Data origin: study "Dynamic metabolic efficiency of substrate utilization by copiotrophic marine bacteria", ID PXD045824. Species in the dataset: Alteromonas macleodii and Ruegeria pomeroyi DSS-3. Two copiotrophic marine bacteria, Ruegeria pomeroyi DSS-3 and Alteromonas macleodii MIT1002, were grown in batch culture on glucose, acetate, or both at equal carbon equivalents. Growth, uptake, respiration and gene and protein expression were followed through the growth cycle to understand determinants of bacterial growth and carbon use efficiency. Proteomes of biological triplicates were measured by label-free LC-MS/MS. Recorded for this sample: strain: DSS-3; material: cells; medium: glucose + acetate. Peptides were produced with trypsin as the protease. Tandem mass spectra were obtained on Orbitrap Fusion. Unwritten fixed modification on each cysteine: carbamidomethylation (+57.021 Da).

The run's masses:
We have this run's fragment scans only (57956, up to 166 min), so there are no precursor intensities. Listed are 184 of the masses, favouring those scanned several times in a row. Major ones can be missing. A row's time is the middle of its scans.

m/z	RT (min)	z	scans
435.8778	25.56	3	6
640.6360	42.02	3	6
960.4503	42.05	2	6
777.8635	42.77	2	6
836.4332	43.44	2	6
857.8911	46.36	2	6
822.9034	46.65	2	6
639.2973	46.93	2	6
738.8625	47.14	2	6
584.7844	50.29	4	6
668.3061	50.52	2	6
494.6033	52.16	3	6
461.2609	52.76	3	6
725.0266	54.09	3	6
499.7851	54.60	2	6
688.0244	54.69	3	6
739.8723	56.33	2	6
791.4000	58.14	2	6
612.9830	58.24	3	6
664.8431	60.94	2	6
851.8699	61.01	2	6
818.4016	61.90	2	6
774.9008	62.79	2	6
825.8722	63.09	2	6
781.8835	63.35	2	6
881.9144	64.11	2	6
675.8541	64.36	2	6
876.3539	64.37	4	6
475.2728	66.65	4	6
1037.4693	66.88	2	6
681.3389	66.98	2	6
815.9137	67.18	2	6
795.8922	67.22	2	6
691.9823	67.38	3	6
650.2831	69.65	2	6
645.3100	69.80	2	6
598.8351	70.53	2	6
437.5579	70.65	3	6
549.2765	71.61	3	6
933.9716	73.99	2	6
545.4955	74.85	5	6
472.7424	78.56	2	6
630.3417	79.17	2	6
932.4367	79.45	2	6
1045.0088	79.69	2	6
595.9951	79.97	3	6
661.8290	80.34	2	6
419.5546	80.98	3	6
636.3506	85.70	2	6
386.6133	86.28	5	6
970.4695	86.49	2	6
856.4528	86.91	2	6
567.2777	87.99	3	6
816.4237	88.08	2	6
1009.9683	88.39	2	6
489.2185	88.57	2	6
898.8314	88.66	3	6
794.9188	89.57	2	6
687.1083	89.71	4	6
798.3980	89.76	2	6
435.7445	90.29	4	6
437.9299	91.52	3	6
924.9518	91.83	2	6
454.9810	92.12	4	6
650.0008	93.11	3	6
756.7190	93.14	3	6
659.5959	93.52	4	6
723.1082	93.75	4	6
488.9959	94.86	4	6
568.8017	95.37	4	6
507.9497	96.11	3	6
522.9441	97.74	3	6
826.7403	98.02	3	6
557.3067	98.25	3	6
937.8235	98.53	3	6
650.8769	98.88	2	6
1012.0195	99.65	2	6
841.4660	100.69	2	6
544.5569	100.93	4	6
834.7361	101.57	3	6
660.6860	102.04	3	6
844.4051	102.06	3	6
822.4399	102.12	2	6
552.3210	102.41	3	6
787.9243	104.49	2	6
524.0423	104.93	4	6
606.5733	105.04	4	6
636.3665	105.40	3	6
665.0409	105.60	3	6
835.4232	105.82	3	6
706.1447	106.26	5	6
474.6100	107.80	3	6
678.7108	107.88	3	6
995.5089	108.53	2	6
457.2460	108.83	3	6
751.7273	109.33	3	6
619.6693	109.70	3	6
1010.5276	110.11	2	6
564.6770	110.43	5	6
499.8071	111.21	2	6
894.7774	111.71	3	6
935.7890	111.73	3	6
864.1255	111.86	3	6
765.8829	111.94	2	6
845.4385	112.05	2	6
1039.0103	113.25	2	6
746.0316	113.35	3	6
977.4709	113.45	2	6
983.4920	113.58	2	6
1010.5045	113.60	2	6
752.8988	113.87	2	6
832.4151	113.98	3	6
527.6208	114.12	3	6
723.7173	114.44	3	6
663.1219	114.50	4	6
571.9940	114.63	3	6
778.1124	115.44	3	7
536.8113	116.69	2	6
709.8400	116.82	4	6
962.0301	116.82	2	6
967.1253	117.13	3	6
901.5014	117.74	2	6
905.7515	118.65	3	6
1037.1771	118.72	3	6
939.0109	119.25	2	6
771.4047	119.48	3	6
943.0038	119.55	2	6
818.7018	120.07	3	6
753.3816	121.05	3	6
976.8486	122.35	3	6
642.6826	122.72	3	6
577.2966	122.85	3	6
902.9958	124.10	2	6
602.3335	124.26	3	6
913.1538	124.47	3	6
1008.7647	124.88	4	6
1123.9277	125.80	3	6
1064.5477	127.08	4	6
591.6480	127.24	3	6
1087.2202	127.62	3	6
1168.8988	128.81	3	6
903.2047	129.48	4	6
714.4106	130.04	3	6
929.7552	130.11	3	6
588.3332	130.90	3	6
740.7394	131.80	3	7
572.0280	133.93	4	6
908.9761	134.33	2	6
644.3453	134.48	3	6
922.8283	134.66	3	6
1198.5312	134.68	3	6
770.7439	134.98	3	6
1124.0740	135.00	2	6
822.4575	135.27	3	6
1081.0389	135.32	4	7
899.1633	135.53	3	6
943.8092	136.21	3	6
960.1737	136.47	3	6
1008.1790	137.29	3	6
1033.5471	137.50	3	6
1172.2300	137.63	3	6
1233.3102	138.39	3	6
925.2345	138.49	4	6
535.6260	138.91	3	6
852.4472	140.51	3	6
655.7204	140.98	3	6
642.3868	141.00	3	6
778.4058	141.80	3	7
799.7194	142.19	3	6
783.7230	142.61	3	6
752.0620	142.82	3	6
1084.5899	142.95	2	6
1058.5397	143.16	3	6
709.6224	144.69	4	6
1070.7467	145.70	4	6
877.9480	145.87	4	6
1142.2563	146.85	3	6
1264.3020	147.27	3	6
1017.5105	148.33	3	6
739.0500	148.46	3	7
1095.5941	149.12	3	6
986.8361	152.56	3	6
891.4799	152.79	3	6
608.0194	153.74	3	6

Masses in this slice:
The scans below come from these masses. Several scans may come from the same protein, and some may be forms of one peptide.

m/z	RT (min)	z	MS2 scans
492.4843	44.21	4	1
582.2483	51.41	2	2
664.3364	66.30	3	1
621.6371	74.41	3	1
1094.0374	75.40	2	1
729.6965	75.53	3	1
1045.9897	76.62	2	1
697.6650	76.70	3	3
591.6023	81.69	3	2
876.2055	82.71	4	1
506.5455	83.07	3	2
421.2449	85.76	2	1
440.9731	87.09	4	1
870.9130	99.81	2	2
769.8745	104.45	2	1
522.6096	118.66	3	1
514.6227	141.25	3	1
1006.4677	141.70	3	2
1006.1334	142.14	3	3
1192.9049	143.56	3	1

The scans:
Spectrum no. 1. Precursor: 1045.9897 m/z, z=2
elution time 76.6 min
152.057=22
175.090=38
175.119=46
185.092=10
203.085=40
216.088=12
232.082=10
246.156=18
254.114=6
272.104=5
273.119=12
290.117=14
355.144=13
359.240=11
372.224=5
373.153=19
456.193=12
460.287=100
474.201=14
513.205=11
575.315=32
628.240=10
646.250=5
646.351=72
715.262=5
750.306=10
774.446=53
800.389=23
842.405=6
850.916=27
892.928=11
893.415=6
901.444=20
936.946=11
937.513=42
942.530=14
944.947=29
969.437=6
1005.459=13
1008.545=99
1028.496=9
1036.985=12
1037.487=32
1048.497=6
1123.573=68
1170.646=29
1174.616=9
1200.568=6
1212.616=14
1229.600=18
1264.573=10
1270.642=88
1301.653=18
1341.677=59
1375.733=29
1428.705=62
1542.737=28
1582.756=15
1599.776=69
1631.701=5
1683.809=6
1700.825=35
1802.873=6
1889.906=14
Peak assignments: y1 +R at 175.119, y2 +A at 246.156, y3 +L at 359.240, y4 +T at 460.287, y5 +D at 575.315, y6 +A at 646.351, y7 +K at 774.446, y8 +Y at 937.513, y9 +A at 1008.545, y10 +D at 1123.573, y11 +F at 1270.642, y12 +A at 1341.677, y13 +S at 1428.705, y15 +GN at 1599.776, y15 2+ at 800.389, y16 +T at 1700.825, y16 2+ at 850.916, y17 2+ +T at 901.444, y18 2+ +S at 944.947, b2 +AM at 203.085, b3 +S at 290.117, b8 at 750.306, b16 at 1631.701, y15-NH3 at 1582.756, y16-NH3 at 1683.809, y16-NH3 2+ at 842.405, y17-NH3 2+ at 892.928, b3-H2O at 272.104, b4-H2O at 373.153, b5-H2O at 474.201, b7-NH3 at 646.250, a2 at 175.090, precursor-H2O 2+ at 1036.985, precursor-NH3 2+ at 1037.487, int(TGN) at 273.119
ID: AMSTTGNSAFDAYKADTLAR
Confidence in the match: very strong, 99%
Source protein: DUF2852 domain-containing protein (SPO2567, Q5LQC5)

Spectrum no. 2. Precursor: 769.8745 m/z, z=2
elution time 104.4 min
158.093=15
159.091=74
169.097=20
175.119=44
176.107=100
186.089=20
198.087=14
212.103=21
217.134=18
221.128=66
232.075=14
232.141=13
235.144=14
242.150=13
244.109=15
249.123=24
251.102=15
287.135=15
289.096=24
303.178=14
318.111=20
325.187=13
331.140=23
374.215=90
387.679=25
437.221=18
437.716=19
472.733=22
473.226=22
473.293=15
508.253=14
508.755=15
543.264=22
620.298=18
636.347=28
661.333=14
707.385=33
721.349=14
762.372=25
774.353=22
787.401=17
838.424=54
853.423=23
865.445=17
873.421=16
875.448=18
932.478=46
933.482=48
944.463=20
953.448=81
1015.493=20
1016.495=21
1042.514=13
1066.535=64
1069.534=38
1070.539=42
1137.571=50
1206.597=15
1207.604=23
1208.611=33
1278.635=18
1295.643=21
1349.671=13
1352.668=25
Peak assignments: y1 +R at 175.119, y2 +G at 232.141, y3 +A at 303.178, y4 +A at 374.215, y6 +YV at 636.347, y7 +A at 707.385, y8 +M at 838.424, y9 +D at 953.448, y10 +L at 1066.535, y11 +A at 1137.571, y12 +A at 1208.611, y13 +S at 1295.643, y14 +G at 1352.668, b2 +WG at 244.109, b3 +S at 331.140, y1-NH3 at 158.093, int(VAA) at 242.150, int(GSAA) at 287.135, int(DMA) at 318.111, Imm-W at 159.091
ID: WGSAALDMAYVAAGR
Confidence in the match: very strong, 99%
Source protein: Inositol-1-monophosphatase (SPO3012, Q5LP40)

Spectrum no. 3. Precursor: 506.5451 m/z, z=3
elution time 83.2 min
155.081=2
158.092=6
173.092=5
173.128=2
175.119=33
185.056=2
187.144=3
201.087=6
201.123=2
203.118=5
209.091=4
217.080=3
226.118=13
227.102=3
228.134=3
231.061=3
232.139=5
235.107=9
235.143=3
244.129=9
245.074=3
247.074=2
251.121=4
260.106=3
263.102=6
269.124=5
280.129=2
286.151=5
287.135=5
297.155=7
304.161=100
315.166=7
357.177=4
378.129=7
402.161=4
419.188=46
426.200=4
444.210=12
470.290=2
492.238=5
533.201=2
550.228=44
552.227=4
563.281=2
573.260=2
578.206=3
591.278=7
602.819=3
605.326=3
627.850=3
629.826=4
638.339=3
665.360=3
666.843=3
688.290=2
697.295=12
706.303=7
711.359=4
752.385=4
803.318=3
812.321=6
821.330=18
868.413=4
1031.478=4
Peak assignments: y1 +R at 175.119, y2 +E at 304.161, y3 +D at 419.188, y4 +M at 550.228, y5 +F at 697.295, y6 +D at 812.321, b2 +DK at 244.129, b3 +A at 315.166, b4 +E at 444.210, b5 +F at 591.278, b6 +D at 706.303, b7 +D at 821.330, y1-NH3 at 158.092, y2-H2O at 286.151, y2-NH3 at 287.135, y3-NH3 at 402.161, y4-NH3 at 533.201, b2-H2O at 226.118, b2-NH3 at 227.102, b3-H2O at 297.155, b4-H2O at 426.200, b6-H2O at 688.290, b7-H2O at 803.318, a5 at 563.281, int(AE-CO) at 173.092, int(AE) at 201.087, int(DE-CO) at 217.080, int(DD) at 231.061, int(FD-CO) at 235.107, int(DE) at 245.074, int(MD) at 247.074, int(FD) at 263.102, int(FDD) at 378.129
ID: DKAEFDDFMDER
Confidence in the match: very strong, 99%
Source protein: DUF2852 domain-containing protein (SPO2567, Q5LQC5)

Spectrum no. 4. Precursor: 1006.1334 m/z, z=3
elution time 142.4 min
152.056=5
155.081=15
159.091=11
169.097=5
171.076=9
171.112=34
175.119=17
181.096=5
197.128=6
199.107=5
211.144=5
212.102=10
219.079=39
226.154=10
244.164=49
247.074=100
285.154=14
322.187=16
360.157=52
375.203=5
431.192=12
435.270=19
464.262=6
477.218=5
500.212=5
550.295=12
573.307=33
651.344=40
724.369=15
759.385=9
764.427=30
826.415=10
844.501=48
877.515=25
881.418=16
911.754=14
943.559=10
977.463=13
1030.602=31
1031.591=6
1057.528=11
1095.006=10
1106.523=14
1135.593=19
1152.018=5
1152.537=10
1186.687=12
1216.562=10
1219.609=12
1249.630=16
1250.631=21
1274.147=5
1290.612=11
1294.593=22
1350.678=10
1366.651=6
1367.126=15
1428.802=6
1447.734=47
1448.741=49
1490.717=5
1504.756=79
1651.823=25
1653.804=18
Peak assignments: y2 +PK at 244.164, y3 +M at 375.203, y5 +PT at 573.307, y6 +W at 759.385, y11 at 1294.593, y17 2+ at 977.463, y24 2+ at 1366.651, b2 +AV at 171.112, b3 +N at 285.154, y2-H2O at 226.154, b17-H2O 2+ at 881.418, Imm-W at 159.091
ID: AVNPGFENFSPSEAFKGFEAMWPTMPK
Confidence in the match: strong, 90%
Source protein: 4-carboxymuconolactone decarboxylase, putative (SPO2768, Q5LPT1)
Likely also present: DMLFGPTNEELITDIFR [z=2] - y1 at 175.119, b2 at 247.074, y2 at 322.187, b3 at 360.157, y3 at 435.270, y4 at 550.295, y5 at 651.344, y6 at 764.427, y7 at 877.515, y9 at 1135.593, y11 at 1350.678, y12 at 1447.734, y13 at 1504.756, y14 at 1651.823

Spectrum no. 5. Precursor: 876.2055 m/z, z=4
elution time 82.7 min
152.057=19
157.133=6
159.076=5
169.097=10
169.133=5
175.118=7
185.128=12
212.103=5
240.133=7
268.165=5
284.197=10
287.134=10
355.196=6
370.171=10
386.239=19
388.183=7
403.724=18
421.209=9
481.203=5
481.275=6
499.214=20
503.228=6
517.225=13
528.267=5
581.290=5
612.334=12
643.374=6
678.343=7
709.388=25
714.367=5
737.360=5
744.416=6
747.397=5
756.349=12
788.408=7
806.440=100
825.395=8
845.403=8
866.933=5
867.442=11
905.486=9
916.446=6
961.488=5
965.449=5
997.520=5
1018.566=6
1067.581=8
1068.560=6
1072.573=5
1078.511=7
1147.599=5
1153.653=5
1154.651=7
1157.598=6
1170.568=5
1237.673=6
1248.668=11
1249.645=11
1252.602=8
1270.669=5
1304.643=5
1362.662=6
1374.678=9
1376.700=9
Peak assignments: y1 +R at 175.118, y10 at 1147.599, y11 3+ +N at 421.209, y12 +T at 1362.662, b11 at 1067.581, y8-NH3 at 916.446
ID: AGEQTLPTVVALNEGGFVVAWTNLTSRPDTMAR
Confidence in the match: weak, 40%
Source protein: Type I secretion target repeat protein (SPO0362, Q5LXE6), if the peptide is right

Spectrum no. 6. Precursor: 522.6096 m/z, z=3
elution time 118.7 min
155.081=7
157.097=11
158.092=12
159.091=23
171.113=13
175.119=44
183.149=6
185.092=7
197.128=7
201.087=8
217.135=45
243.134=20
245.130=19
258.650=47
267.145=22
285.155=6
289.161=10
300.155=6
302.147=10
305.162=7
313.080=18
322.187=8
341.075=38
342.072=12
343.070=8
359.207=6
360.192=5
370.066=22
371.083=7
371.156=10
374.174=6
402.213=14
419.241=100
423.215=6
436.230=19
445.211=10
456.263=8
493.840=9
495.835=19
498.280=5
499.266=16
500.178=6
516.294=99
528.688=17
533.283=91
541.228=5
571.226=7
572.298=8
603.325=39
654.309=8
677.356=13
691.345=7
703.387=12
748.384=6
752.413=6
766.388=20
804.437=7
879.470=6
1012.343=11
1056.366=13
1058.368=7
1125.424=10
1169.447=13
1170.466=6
Peak assignments: y1 +R at 175.119, y3 +GG at 289.161, y4 +F at 436.230, y5 +P at 533.283, y5 2+ at 267.145, y7 +GL at 703.387, y8 +T at 804.437, b2 +MI at 245.130, b3 +E at 374.174, b4 +A at 445.211, b6 +VF at 691.345, y1-NH3 at 158.092, a2 at 217.135, int(EAV) at 300.155
ID: MIEAVFATGLPFGGR
Confidence in the match: very strong, 99%
Source protein: Inositol-1-monophosphatase (SPO3012, Q5LP40)

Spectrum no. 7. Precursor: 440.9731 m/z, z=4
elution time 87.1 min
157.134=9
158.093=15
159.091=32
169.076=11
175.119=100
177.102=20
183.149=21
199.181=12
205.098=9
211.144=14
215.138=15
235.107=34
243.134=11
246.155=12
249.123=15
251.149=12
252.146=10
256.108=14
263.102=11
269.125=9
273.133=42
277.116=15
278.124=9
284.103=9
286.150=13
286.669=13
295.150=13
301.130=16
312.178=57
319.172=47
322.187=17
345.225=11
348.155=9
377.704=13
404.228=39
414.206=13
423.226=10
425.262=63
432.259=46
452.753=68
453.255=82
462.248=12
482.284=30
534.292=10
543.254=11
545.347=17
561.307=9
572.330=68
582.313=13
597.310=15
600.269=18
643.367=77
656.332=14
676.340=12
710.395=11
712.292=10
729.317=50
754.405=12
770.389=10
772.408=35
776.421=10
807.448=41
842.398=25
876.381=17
Peak assignments: y1 +R at 175.119, y2 +H at 312.178, y3 +L at 425.262, y4 +F at 572.330, y4 2+ at 286.669, y5 +A at 643.367, y5 2+ at 322.187, y6 +E at 772.408, b2 +LE at 243.134, b5 +REQ at 656.332, b7 +AD at 842.398, y1-NH3 at 158.093, y2-NH3 at 295.150, y6-H2O at 754.405, y6-H2O 2+ at 377.704, a2 at 215.138, int(FEA) at 348.155, int(REQ) at 414.206, int(EREQ) at 543.254
ID: LEREQADFEAFLHR
Confidence in the match: very strong, 99%
Source protein: DUF2852 domain-containing protein (SPO2567, Q5LQC5)
Likely also present: NWLPPLDHVAR [z=3] - y2 at 246.155, b2 at 301.130, y3 at 345.225, y4 at 482.284, y5 at 597.310, y6 at 710.395, y7 at 807.448

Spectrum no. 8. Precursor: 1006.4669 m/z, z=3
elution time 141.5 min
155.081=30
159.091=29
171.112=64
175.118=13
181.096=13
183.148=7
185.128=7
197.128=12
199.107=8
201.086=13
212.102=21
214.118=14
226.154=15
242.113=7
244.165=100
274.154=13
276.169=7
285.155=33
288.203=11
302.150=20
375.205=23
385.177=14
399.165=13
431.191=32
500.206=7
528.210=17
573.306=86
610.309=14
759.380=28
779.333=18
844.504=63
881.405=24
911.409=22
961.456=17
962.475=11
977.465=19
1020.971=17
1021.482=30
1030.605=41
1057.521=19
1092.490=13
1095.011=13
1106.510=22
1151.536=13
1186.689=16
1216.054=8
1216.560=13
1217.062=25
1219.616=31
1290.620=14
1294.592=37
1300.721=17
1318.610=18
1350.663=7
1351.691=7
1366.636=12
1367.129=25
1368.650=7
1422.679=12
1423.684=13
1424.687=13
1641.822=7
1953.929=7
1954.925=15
Peak assignments: y2 +PK at 244.165, y3 +M at 375.205, y5 +PT at 573.306, y6 +W at 759.380, y8 +AM at 961.456, y11 +GFE at 1294.592, y12 +K at 1422.679, y17 at 1953.929, y17 2+ at 977.465, y18 2+ +S at 1020.971, y20 2+ +NF at 1151.536, y21 2+ +E at 1216.054, y24 2+ +PGF at 1366.636, b2 +AV at 171.112, b3 +N at 285.155, y2-H2O at 226.154, b17-H2O 2+ at 881.405, int(PG) at 155.081, int(PT-H2O) at 181.096, int(PT) at 199.107, int(EA) at 201.086, int(NP) at 212.102, int(VN) at 214.118, int(FK) at 276.169, int(PGF) at 302.150, int(PGFE) at 431.191, Imm-W at 159.091, y21 2+ iso1 at 1216.560, y21 2+ iso2 at 1217.062, y24 2+ iso1 at 1367.129, y12 iso1 at 1423.684, y12 iso2 at 1424.687, y17 iso1 at 1954.925
ID: AVNPGFENFSPSEAFKGFEAMWPTMPK at M+1
Confidence in the match: weak, 55%
Next best: AVN(+0.98)PGFENFSPSEAFKGFEAMWPTMPK, very weak, 10%; AVNPGFEN(+0.98)FSPSEAFKGFEAMWPTMPK, very weak, 5%
Source protein: 4-carboxymuconolactone decarboxylase, putative (SPO2768, Q5LPT1), if the peptide is right

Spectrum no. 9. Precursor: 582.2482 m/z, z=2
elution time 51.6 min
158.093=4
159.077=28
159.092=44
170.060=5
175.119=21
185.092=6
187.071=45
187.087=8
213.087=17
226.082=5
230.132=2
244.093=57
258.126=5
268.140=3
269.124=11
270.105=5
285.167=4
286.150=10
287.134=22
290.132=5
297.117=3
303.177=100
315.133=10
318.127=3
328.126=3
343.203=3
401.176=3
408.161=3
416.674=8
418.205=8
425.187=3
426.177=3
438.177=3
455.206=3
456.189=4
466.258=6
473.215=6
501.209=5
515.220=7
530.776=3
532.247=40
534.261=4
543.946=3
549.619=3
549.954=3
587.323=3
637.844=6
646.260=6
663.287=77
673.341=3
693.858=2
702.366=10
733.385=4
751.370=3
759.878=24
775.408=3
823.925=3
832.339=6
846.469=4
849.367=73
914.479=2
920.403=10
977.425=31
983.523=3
Peak assignments: y1 +R at 175.119, y2 +Q at 303.177, y3 +D at 418.205, y4 +N at 532.247, y5 +M at 663.287, y6 +W at 849.367, y6 2+ at 425.187, y7 +A at 920.403, y8 +G at 977.425, b2 +GE at 187.071, b3 +G at 244.093, b4 +A at 315.133, b5 +W at 501.209, y1-NH3 at 158.093, y2-H2O at 285.167, y2-NH3 at 286.150, y3-NH3 at 401.176, y4-NH3 at 515.220, y5-NH3 at 646.260, y6-NH3 at 832.339, y6-NH3 2+ at 416.674, b3-H2O at 226.082, b4-H2O at 297.117, a2 at 159.077, a4 at 287.134, a5 at 473.215, int(WM-CO) at 290.132, int(WM) at 318.127, Imm-W at 159.092
ID: GEGAWMNDQR
Confidence in the match: very strong, 99%
Source protein: Inositol-1-monophosphatase (SPO3012, Q5LP40)

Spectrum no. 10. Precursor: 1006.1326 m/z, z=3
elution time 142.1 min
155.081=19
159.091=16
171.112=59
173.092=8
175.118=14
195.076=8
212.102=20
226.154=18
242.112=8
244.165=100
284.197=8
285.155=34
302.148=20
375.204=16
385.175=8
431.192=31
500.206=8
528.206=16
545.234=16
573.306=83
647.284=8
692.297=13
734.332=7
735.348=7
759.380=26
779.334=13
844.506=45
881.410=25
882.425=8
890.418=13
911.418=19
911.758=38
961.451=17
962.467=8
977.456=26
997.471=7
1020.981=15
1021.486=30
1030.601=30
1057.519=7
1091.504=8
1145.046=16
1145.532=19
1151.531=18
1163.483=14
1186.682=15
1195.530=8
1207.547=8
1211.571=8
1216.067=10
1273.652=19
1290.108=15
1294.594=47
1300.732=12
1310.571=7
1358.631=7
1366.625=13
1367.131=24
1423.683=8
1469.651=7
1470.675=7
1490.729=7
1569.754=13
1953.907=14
Same precursor as scan 4 and at about the same time. Recurring here: scan 4's b3, y2, y3, y5, y6, y11, y17 2+ and y24 2+.
Peak assignments: y2 +PK at 244.165, y3 +M at 375.204, y5 +PT at 573.306, y6 +W at 759.380, y7 +M at 890.418, y8 +A at 961.451, y11 +GFE at 1294.594, y13 +FK at 1569.754, y17 at 1953.907, y17 2+ at 977.456, y18 2+ +S at 1020.981, y20 2+ +NF at 1151.531, y21 2+ +E at 1216.067, y24 2+ +PGF at 1366.625, y24 3+ at 911.418, b2 +AV at 171.112, b3 +N at 285.155, y2-H2O at 226.154, y21-NH3 2+ at 1207.547, b17-H2O 2+ at 881.410, int(PG) at 155.081, int(NP) at 212.102, int(PGF) at 302.148, int(PGFE) at 431.192, int(PGFEN) at 545.234, int(PGFENF) at 692.297, Imm-W at 159.091, y24 3+ iso1 at 911.758, y18 2+ iso1 at 1021.486, y24 2+ iso1 at 1367.131
ID: AVNPGFENFSPSEAFKGFEAMWPTMPK
Confidence in the match: strong, 90%
Source protein: 4-carboxymuconolactone decarboxylase, putative (SPO2768, Q5LPT1)

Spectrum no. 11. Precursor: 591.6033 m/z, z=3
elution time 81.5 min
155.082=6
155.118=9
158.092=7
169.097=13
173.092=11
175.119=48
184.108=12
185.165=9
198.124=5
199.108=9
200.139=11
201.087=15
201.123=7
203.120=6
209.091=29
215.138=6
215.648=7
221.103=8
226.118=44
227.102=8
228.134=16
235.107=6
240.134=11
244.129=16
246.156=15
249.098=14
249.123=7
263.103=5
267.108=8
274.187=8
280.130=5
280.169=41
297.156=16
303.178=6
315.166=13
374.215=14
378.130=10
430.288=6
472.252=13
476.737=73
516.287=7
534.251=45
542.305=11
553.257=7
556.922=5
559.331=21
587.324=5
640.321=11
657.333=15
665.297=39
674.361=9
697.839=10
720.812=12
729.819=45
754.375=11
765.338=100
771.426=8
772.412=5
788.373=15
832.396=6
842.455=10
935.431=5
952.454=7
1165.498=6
Against scan 3, the neutral mass is about 255.17 Da heavier. Recurring here: scan 3's b2, b3 and y1. Moved by the same mass: scan 3's y2 to 559.331 (y4 here), y3 to 674.361 (y5 here).
Peak assignments: y1 +R at 175.119, y2 +V at 274.187, y3 +R at 430.288, y3 2+ at 215.648, y4 +E at 559.331, y4 2+ at 280.169, y5 +D at 674.361, y7 2+ +FM at 476.737, y8 2+ +D at 534.251, y10 2+ +FD at 665.297, y11 2+ +E at 729.819, y12 2+ +A at 765.338, y13 3+ +K at 553.257, b2 +DK at 244.129, b3 +A at 315.166, y1-NH3 at 158.092, y4-NH3 at 542.305, y5-NH3 at 657.333, y6-NH3 at 788.373, y7-NH3 at 935.431, y9-NH3 at 1165.498, y11-H2O 2+ at 720.812, b2-H2O at 226.118, b2-NH3 at 227.102, b3-H2O at 297.156, int(AE-CO) at 173.092, int(KA) at 200.139, int(AE) at 201.087, int(FD-CO) at 235.107, int(FD) at 263.103, int(FDD) at 378.130
ID: DKAEFDDFMDERVR
Confidence in the match: very strong, 99%
Source protein: DUF2852 domain-containing protein (SPO2567, Q5LQC5)

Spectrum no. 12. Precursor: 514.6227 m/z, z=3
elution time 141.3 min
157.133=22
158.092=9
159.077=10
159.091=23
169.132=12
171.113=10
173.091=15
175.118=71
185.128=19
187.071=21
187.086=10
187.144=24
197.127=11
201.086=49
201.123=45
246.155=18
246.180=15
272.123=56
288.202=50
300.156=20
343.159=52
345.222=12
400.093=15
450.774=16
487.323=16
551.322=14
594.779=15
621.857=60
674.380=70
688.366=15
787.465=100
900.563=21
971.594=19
Peak assignments: y1 +R at 175.118, y2 +L at 288.202, y5 +KEE at 674.380, y6 +L at 787.465, y7 +I at 900.563, y7 2+ at 450.774, y8 +A at 971.594, y11 2+ +AAE at 621.857, b2 +AD at 187.071, b3 +I at 300.156, y1-NH3 at 158.092, a2 at 159.077, int(IA-CO) at 157.133, int(AE-CO) at 173.091, int(IA) at 185.128, int(AE) at 201.086, int(AAE) at 272.123, int(AAEA) at 343.159
ID: ADIAAEAILKEELR
Confidence in the match: very strong, 99%
Source protein: Inositol-1-monophosphatase (SPO3012, Q5LP40)

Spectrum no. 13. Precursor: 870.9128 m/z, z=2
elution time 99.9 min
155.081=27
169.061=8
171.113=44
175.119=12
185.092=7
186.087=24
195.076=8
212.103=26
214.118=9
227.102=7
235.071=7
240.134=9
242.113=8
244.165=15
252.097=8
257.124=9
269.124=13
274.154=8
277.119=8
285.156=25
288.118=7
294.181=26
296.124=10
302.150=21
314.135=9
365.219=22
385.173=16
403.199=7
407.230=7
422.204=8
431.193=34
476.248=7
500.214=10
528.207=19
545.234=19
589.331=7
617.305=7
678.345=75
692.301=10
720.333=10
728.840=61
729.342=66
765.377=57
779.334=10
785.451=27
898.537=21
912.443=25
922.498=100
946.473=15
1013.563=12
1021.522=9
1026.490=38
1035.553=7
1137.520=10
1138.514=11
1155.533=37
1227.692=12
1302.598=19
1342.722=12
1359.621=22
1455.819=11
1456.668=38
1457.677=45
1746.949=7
Compared with scan 10, this peptide measures about 1275.56 Da lighter. Shared peaks include that scan's b2 and b3. Moved by the same mass, divided by the ion's charge: scan 10's y13 to 294.181 (y2 here), y17 to 678.345 (y6 here), y24 2+ to 728.840 (y13 2+ here).
Peak assignments: y2 +FK at 294.181, y3 +A at 365.219, y6 +PSE at 678.345, y7 +S at 765.377, y8 +F at 912.443, y9 +N at 1026.490, y10 +E at 1155.533, y11 +F at 1302.598, y12 +G at 1359.621, y13 +P at 1456.668, y13 2+ at 728.840, b2 +AV at 171.113, b3 +N at 285.156, y4-H2O at 476.248, y10-H2O at 1137.520, y10-NH3 at 1138.514, y13-NH3 2+ at 720.333, b5-NH3 at 422.204, int(PG) at 155.081, int(SP) at 185.092, int(NP) at 212.103, int(VN) at 214.118, int(NPG) at 269.124, int(FE) at 277.119, int(SEA) at 288.118, int(PSE-H2O) at 296.124, int(PGF) at 302.150, int(PSE) at 314.135, int(PSEA) at 385.173, int(PGFE) at 431.193, int(PGFEN) at 545.234, int(PGFENF) at 692.301, y13 2+ iso1 at 729.342, y13 iso1 at 1457.677
ID: AVNPGFENFSPSEAFK
Confidence in the match: very strong, 99%
Source protein: 4-carboxymuconolactone decarboxylase, putative (SPO2768, Q5LPT1)

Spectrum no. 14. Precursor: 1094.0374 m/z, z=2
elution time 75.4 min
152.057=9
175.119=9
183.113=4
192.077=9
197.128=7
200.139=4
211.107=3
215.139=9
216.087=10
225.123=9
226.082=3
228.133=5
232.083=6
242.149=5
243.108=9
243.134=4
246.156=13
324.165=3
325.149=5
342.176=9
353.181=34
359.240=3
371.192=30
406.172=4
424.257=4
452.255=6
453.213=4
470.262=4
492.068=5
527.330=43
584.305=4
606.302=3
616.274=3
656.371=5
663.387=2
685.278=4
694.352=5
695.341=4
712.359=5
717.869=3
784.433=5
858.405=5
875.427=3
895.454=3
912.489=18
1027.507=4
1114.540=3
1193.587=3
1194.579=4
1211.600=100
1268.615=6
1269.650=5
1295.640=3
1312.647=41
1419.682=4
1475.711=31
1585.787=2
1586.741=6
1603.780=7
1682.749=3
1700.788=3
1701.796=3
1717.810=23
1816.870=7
Peak assignments: y1 +R at 175.119, y2 +A at 246.156, y3 +I at 359.240, y5 +PA at 527.330, y6 +E at 656.371, y7 +Q at 784.433, y8 +Q at 912.489, y9 +D at 1027.507, y10 +S at 1114.540, y11 +P at 1211.600, y11 2+ at 606.302, y12 +T at 1312.647, y13 +Y at 1475.711, y14 +Q at 1603.780, y15 +N at 1717.810, y16 +V at 1816.870, b2 +EI at 243.134, b3 +Q at 371.192, b4 +V at 470.262, b5 +N at 584.305, b6 +Q at 712.359, b7 +Y at 875.427, y8-NH3 at 895.454, y11-H2O at 1193.587, y11-NH3 at 1194.579, y14-NH3 at 1586.741, y15-NH3 at 1700.788, b2-H2O at 225.123, b3-H2O at 353.181, b4-H2O at 452.255, b6-H2O at 694.352, b6-NH3 at 695.341, b7-NH3 at 858.405, a2 at 215.139, int(QV-CO) at 200.139, int(QV) at 228.133, int(IQ) at 242.149, int(NQ) at 243.108, int(QVN) at 342.176, int(NQY) at 406.172, int(PSDQQE) at 685.278, y15-NH3 iso1 at 1701.796
ID: EIQVNQYTPSDQQEPAIAR
Confidence in the match: very strong, 99%
Source protein: Type I secretion target repeat protein (SPO0362, Q5LXE6)

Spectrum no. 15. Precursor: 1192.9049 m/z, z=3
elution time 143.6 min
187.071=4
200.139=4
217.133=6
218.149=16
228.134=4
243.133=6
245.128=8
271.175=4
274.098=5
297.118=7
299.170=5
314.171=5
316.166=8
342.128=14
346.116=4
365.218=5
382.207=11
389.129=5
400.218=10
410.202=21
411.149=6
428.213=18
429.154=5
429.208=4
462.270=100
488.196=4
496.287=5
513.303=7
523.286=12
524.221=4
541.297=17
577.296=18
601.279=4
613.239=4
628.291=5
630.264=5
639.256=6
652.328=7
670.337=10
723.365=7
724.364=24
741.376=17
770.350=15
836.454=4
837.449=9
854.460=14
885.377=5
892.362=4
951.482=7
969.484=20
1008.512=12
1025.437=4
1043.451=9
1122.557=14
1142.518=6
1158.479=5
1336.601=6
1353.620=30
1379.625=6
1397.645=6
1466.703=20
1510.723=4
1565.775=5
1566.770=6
Peak assignments: y2 +AK at 218.149, y3 +F at 365.218, y4 +P at 462.270, y5 +D at 577.296, y6 +F at 724.364, y7 +I at 837.449, y8 +N at 951.482, y9 +G at 1008.512, y10 +N at 1122.557, y12 +CA at 1353.620, y13 +I at 1466.703, y14 +V at 1565.775, b5 at 428.213, b6 +I at 541.297, b7 +E at 670.337, b8 +A at 741.376, b9 +L at 854.460, b10 +D at 969.484, b14 at 1397.645, b15 +I at 1510.723, y2-H2O at 200.139, y12-NH3 at 1336.601, b4-H2O at 297.118, b5-H2O at 410.202, b6-H2O at 523.286, b7-H2O at 652.328, b8-H2O at 723.365, b9-H2O at 836.454, b14-H2O at 1379.625, a5 at 400.218, a6 at 513.303, int(GE) at 187.071, int(PF-CO) at 217.133, int(NI) at 228.134, int(IE) at 243.133, int(PF) at 245.128, int(AGGL) at 299.170, int(IEA) at 314.171, int(PFA) at 316.166, int(DPE) at 342.128, int(CAN) at 346.116, int(DSGE) at 389.129, y14 iso1 at 1566.770
ID: EAGGLIEALDPEDSILDSGEVICANGNIFDPFAK
Confidence in the match: very strong, 99%
Source protein: Inositol-1-monophosphatase (SPO3012, Q5LP40)

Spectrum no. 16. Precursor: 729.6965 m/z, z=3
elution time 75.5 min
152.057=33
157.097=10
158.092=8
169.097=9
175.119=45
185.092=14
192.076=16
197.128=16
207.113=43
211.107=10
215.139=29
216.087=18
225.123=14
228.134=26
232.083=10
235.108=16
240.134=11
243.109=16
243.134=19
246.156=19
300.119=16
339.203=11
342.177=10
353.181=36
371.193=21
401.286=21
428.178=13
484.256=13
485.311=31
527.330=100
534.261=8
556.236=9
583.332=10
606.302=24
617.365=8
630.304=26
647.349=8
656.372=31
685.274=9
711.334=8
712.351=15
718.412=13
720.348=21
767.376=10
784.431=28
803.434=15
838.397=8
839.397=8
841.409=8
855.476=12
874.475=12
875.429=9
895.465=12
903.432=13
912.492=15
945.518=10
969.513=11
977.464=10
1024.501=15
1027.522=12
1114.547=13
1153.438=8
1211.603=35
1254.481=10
Same neutral mass as scan 14, at another charge and at about the same time. Recurring here: scan 14's y5, y6, y7, y8, y9, y10, y11 and y11 2+.
Peak assignments: y1 +R at 175.119, y2 +A at 246.156, y5 +PAI at 527.330, y6 +E at 656.372, y7 +Q at 784.431, y8 +Q at 912.492, y9 +D at 1027.522, y10 +S at 1114.547, y11 +P at 1211.603, y11 2+ at 606.302, b2 +EI at 243.134, b3 +Q at 371.193, b7 at 875.429, y1-NH3 at 158.092, y8-NH3 at 895.465, b2-H2O at 225.123, b3-H2O at 353.181, a2 at 215.139, int(PS-CO) at 157.097, int(PA) at 169.097, int(PS) at 185.092, int(QV) at 228.134, int(NQ) at 243.109, int(PSD) at 300.119, int(QVN) at 342.177, int(PSDQ) at 428.178, int(PSDQQ) at 556.236
ID: EIQVNQYTPSDQQEPAIAR
Confidence in the match: very strong, 99%
Source protein: Type I secretion target repeat protein (SPO0362, Q5LXE6)

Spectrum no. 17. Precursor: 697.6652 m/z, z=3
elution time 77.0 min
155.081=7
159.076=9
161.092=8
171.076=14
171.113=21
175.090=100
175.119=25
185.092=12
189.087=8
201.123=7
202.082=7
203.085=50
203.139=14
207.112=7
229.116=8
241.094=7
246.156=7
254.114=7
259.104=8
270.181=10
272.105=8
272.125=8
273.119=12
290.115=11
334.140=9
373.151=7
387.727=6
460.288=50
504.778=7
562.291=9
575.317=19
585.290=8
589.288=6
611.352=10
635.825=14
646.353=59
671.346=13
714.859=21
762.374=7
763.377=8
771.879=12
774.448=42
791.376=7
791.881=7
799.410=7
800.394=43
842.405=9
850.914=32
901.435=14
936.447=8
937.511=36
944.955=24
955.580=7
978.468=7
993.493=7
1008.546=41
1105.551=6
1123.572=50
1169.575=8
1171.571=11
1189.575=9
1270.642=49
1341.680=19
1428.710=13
Same neutral mass as scan 1, at another charge and at about the same time. Shared peaks include that scan's y10, y11, y12, y13, y15 2+, y16 2+, y17 2+ and y18 2+.
Peak assignments: y1 +R at 175.119, y2 +A at 246.156, y4 +TL at 460.288, y5 +D at 575.317, y6 +A at 646.353, y7 +K at 774.448, y7 2+ at 387.727, y8 +Y at 937.511, y9 +A at 1008.546, y9 2+ at 504.778, y10 +D at 1123.572, y10 2+ at 562.291, y11 +F at 1270.642, y11 2+ at 635.825, y12 +A at 1341.680, y12 2+ at 671.346, y13 +S at 1428.710, y13 2+ at 714.859, y14 2+ +N at 771.879, y15 2+ +G at 800.394, y16 2+ +T at 850.914, y17 2+ +T at 901.435, y18 2+ +S at 944.955, b2 +AM at 203.085, b3 +S at 290.115, y15-NH3 2+ at 791.881, y16-NH3 2+ at 842.405, y18-NH3 2+ at 936.447, b3-H2O at 272.105, b4-H2O at 373.151, a2 at 175.090, int(TG) at 159.076, int(ST-CO) at 161.092, int(ST-H2O) at 171.076, int(ST) at 189.087, int(NS) at 202.082, int(GNS-H2O) at 241.094, int(GNS) at 259.104, int(TGN) at 273.119, int(AFD) at 334.140
ID: AMSTTGNSAFDAYKADTLAR
Confidence in the match: very strong, 99%
Source protein: DUF2852 domain-containing protein (SPO2567, Q5LQC5)

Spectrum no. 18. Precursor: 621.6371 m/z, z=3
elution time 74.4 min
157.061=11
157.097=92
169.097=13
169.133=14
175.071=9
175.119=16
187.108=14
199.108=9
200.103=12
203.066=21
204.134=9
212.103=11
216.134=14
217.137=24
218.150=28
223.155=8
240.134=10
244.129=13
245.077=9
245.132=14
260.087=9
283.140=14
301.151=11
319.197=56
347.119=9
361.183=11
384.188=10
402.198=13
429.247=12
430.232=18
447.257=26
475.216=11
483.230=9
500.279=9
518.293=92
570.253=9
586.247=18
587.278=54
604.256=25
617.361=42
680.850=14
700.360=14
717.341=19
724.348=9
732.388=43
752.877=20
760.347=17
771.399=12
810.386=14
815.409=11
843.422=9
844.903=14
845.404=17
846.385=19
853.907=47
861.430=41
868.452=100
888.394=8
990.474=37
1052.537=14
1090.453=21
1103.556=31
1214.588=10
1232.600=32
Peak assignments: y2 +AK at 218.150, y3 +T at 319.197, y4 +Q at 447.257, y5 +A at 518.293, y6 +V at 617.361, y7 +D at 732.388, y8 +E at 861.430, y9 +E at 990.474, y10 +L at 1103.556, y11 +E at 1232.600, y12 2+ +K at 680.850, y14 2+ +GS at 752.877, y15 2+ +D at 810.386, y16 2+ +S at 853.907, b2 +GV at 157.097, b3 +S at 244.129, b8 at 760.347, y4-H2O at 429.247, y4-NH3 at 430.232, y5-H2O at 500.279, y8-H2O at 843.422, y11-H2O at 1214.588, y16-H2O 2+ at 844.903, a3 at 216.134, int(VS-H2O) at 169.097, int(SD-CO) at 175.071, int(VS) at 187.108, int(AQ) at 200.103, int(SD) at 203.066, int(ED) at 245.077, int(SDG) at 260.087, int(AQT-H2O) at 283.140, int(AQT) at 301.151, int(SDGS) at 347.119, int(GSKE) at 402.198, y16-H2O 2+ iso1 at 845.404
ID: GVSDGSKELEEDVAQTAK
Confidence in the match: very strong, 99%
Source protein: Sec-independent protein translocase protein TatA (tatA, Q5LQ13)

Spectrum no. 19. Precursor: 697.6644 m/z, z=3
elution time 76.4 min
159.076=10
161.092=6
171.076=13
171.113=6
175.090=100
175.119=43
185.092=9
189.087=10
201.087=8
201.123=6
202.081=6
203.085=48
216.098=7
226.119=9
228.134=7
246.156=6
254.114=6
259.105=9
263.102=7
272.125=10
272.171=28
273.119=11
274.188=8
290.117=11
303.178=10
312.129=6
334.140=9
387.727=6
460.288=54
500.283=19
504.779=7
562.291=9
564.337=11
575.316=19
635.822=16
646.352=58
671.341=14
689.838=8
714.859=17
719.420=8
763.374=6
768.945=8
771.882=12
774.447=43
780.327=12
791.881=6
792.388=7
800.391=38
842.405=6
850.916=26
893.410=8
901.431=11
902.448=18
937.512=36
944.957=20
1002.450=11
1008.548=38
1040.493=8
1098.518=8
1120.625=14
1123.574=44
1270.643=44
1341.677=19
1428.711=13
Same precursor as scan 17. Recurring here: that scan's y12, y12 2+, y13, y13 2+, y14 2+, y15 2+, y16 2+ and y18 2+.
Peak assignments: y1 +R at 175.119, y2 +A at 246.156, y4 +TL at 460.288, y5 +D at 575.316, y6 +A at 646.352, y7 +K at 774.447, y7 2+ at 387.727, y8 +Y at 937.512, y9 +A at 1008.548, y9 2+ at 504.779, y10 +D at 1123.574, y10 2+ at 562.291, y11 +F at 1270.643, y11 2+ at 635.822, y12 +A at 1341.677, y12 2+ at 671.341, y13 +S at 1428.711, y13 2+ at 714.859, y14 2+ +N at 771.882, y15 2+ +G at 800.391, y16 2+ +T at 850.916, y18 2+ +ST at 944.957, b2 +AM at 203.085, b3 +S at 290.117, y14-NH3 2+ at 763.374, y15-NH3 2+ at 791.881, y16-NH3 2+ at 842.405, a2 at 175.090, int(TG) at 159.076, int(ST-CO) at 161.092, int(ST-H2O) at 171.076, int(ST) at 189.087, int(NS) at 202.081, int(GNS) at 259.105, int(FD) at 263.102, int(TGN) at 273.119, int(AFD) at 334.140, y15-NH3 2+ iso1 at 792.388
ID: AMSTTGNSAFDAYKADTLAR
Confidence in the match: very strong, 99%
Source protein: DUF2852 domain-containing protein (SPO2567, Q5LQC5)

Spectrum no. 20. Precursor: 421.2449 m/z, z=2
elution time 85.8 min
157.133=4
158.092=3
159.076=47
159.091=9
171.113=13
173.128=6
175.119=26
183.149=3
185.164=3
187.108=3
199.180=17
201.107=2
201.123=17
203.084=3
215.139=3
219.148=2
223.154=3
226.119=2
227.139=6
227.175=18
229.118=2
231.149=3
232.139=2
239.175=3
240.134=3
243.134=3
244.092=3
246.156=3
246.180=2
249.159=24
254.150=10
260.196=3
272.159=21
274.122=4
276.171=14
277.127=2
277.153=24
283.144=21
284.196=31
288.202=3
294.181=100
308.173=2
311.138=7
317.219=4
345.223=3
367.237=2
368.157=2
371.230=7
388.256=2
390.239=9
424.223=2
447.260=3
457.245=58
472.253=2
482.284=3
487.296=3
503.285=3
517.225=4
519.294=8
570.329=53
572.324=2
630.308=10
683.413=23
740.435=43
Peak assignments: y2 +FK at 294.181, y3 +Y at 457.245, y4 +L at 570.329, y5 +L at 683.413, y6 +G at 740.435, b2 +TG at 159.076, b3 +L at 272.159, y2-H2O at 276.171, y2-NH3 at 277.153, b3-H2O at 254.150, b4-H2O at 367.237, int(GL) at 171.113, int(LL-CO) at 199.180, int(LL) at 227.175, int(YF-CO) at 283.144, int(GLL) at 284.196, int(YF) at 311.138, int(LLY) at 390.239, int(LYF) at 424.223, int(GLLY) at 447.260
ID: TGLLYFK
Confidence in the match: very strong, 99%
Source protein: Type I secretion target repeat protein (SPO0362, Q5LXE6)

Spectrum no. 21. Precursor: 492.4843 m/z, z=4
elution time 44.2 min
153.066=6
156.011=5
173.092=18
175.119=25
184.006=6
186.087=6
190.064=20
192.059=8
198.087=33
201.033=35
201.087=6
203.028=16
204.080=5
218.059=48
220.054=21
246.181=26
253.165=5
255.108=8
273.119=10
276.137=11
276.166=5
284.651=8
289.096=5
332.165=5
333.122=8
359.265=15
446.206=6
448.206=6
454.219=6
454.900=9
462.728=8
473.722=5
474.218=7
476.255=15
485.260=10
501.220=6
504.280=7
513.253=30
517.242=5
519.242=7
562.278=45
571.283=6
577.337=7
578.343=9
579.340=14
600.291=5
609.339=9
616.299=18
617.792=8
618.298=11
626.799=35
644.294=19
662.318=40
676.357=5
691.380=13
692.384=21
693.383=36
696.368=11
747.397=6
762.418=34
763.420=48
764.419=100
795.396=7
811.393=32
Peak assignments: y1 +R at 175.119, y4 +SIE at 504.280, y6 +YQ at 795.396, y7 2+ +R at 476.255, y9 2+ +GD at 562.278, y10 2+ +E at 626.799, y11 2+ +A at 662.318, b6 at 513.253, b7 +M at 644.294, y10-H2O 2+ at 617.792, a6 at 485.260, a7 at 616.299, y10-H2O 2+ iso1 at 618.298
ID: GRGQGGMAEGDRYQSIER
Confidence in the match: strong, 90%
Source protein: Type I secretion target repeat protein (SPO0362, Q5LXE6)

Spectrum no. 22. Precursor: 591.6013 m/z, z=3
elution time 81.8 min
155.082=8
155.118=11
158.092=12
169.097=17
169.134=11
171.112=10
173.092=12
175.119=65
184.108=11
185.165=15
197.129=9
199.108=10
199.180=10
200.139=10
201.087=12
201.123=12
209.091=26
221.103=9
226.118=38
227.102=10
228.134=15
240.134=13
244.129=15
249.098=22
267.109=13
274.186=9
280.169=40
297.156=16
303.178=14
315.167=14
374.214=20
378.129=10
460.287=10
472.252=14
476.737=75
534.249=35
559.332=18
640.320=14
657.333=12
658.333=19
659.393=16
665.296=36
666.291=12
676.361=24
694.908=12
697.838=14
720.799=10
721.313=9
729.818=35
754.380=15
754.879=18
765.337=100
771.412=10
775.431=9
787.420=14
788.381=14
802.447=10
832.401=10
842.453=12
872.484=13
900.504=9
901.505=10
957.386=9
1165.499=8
Same precursor as scan 11 and at about the same time. The peaks in common include that scan's y2, y4, y4 2+, y7 2+, y8 2+, y10 2+, y11 2+ and y12 2+.
Peak assignments: y1 +R at 175.119, y2 +V at 274.186, y4 +ER at 559.332, y4 2+ at 280.169, y7 2+ +FMD at 476.737, y8 2+ +D at 534.249, y10 2+ +FD at 665.296, y11 2+ +E at 729.818, y12 2+ +A at 765.337, b2 +DK at 244.129, b3 +A at 315.167, y1-NH3 at 158.092, y5-NH3 at 657.333, y9-NH3 at 1165.499, b2-H2O at 226.118, b2-NH3 at 227.102, b3-H2O at 297.156, int(AE-CO) at 173.092, int(KA) at 200.139, int(AE) at 201.087, int(FDD) at 378.129
ID: DKAEFDDFMDERVR
Confidence in the match: very strong, 99%
Source protein: DUF2852 domain-containing protein (SPO2567, Q5LQC5)

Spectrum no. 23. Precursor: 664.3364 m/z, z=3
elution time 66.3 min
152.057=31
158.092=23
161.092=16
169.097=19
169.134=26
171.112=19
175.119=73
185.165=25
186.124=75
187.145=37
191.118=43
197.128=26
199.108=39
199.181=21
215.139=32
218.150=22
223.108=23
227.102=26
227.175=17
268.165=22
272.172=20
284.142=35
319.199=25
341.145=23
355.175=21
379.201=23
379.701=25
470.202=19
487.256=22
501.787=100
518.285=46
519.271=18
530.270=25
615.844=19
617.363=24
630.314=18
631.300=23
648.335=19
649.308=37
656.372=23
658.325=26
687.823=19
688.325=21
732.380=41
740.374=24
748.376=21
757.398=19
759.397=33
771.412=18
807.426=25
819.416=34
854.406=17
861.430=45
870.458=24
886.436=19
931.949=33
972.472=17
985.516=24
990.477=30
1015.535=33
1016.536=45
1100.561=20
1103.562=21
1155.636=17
Relative to scan 18, this peptide measures about 128.10 Da heavier. Shared peaks include that scan's y2, y3, y5, y6, y7, y8, y9 and y10.
Peak assignments: y2 +AK at 218.150, y3 +T at 319.199, y5 +AQ at 518.285, y6 +V at 617.363, y7 +D at 732.380, y8 +E at 861.430, y9 +E at 990.477, y10 +L at 1103.562, y18 2+ at 931.949, b2 +KG at 186.124, b5 +VSD at 487.256, b7 +GS at 631.300, b8 +K at 759.397, b12 2+ at 630.314, b13 2+ +D at 687.823, y9-H2O at 972.472, b2-NH3 at 169.097, b3-NH3 at 268.165, precursor-H2O 3+ at 658.325, b13 2+ iso1 at 688.325
ID: KGVSDGSKELEEDVAQTAK
Confidence in the match: very strong, 99%
Source protein: Sec-independent protein translocase protein TatA (tatA, Q5LQ13)

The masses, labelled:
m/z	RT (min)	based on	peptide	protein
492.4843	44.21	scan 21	GRGQGGMAEGDRYQSIER	Type I secretion target repeat protein (Q5LXE6)
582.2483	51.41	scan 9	GEGAWMNDQR	Inositol-1-monophosphatase (Q5LP40)
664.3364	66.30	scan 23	KGVSDGSKELEEDVAQTAK	tatA
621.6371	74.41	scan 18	GVSDGSKELEEDVAQTAK	tatA
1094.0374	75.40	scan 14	EIQVNQYTPSDQQEPAIAR	Type I secretion target repeat protein (Q5LXE6)
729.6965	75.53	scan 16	EIQVNQYTPSDQQEPAIAR	Type I secretion target repeat protein (Q5LXE6)
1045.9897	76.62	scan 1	AMSTTGNSAFDAYKADTLAR	DUF2852 domain-containing protein (Q5LQC5)
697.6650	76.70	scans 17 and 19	AMSTTGNSAFDAYKADTLAR	DUF2852 domain-containing protein (Q5LQC5)
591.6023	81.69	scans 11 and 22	DKAEFDDFMDERVR	DUF2852 domain-containing protein (Q5LQC5)
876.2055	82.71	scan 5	AGEQTLPTVVALNEGGFVVAWTNLTSRPDTMAR (only a guess)	Type I secretion target repeat protein (Q5LXE6), if the peptide is right
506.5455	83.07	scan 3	DKAEFDDFMDER	DUF2852 domain-containing protein (Q5LQC5)
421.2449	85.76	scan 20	TGLLYFK	Type I secretion target repeat protein (Q5LXE6)
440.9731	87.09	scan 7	LEREQADFEAFLHR	DUF2852 domain-containing protein (Q5LQC5)
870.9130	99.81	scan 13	AVNPGFENFSPSEAFK	4-carboxymuconolactone decarboxylase, putative (Q5LPT1)
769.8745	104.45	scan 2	WGSAALDMAYVAAGR	Inositol-1-monophosphatase (Q5LP40)
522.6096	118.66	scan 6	MIEAVFATGLPFGGR	Inositol-1-monophosphatase (Q5LP40)
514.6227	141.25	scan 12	ADIAAEAILKEELR	Inositol-1-monophosphatase (Q5LP40)
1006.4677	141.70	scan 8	AVNPGFENFSPSEAFKGFEAMWPTMPK at M+1 (uncertain)	4-carboxymuconolactone decarboxylase, putative (Q5LPT1), if the peptide is right
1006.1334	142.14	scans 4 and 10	AVNPGFENFSPSEAFKGFEAMWPTMPK	4-carboxymuconolactone decarboxylase, putative (Q5LPT1)
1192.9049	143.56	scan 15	EAGGLIEALDPEDSILDSGEVICANGNIFDPFAK	Inositol-1-monophosphatase (Q5LP40)

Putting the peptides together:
- Scans 1, 3, 7, 11, 17, 19 and 22: 4 peptides of DUF2852 domain-containing protein (SPO2567, Q5LQC5). These scans cover residues 78-111 and 117-130 of its 149 residues.
- Scans 2, 6, 9, 12 and 15: 5 peptides of Inositol-1-monophosphatase (SPO3012, Q5LP40). These scans cover residues 45-58, 132-141, 150-164, 187-201 and 224-257 of its 261 residues.
- Scans 4, 10 and 13: 2 peptides of 4-carboxymuconolactone decarboxylase, putative (SPO2768, Q5LPT1). These scans cover residues 21-47 of its 139 residues. Scan 8 may belong here too.
- Scans 14, 16, 20 and 21: 3 peptides of Type I secretion target repeat protein (SPO0362, Q5LXE6). These scans cover residues 41-47, 222-240 and 520-537 of its 719 residues. Scan 5 may belong here too.
- Scans 18 and 23: 2 peptides of Sec-independent protein translocase protein TatA (tatA, Q5LQ13). These scans cover residues 42-60 of its 71 residues.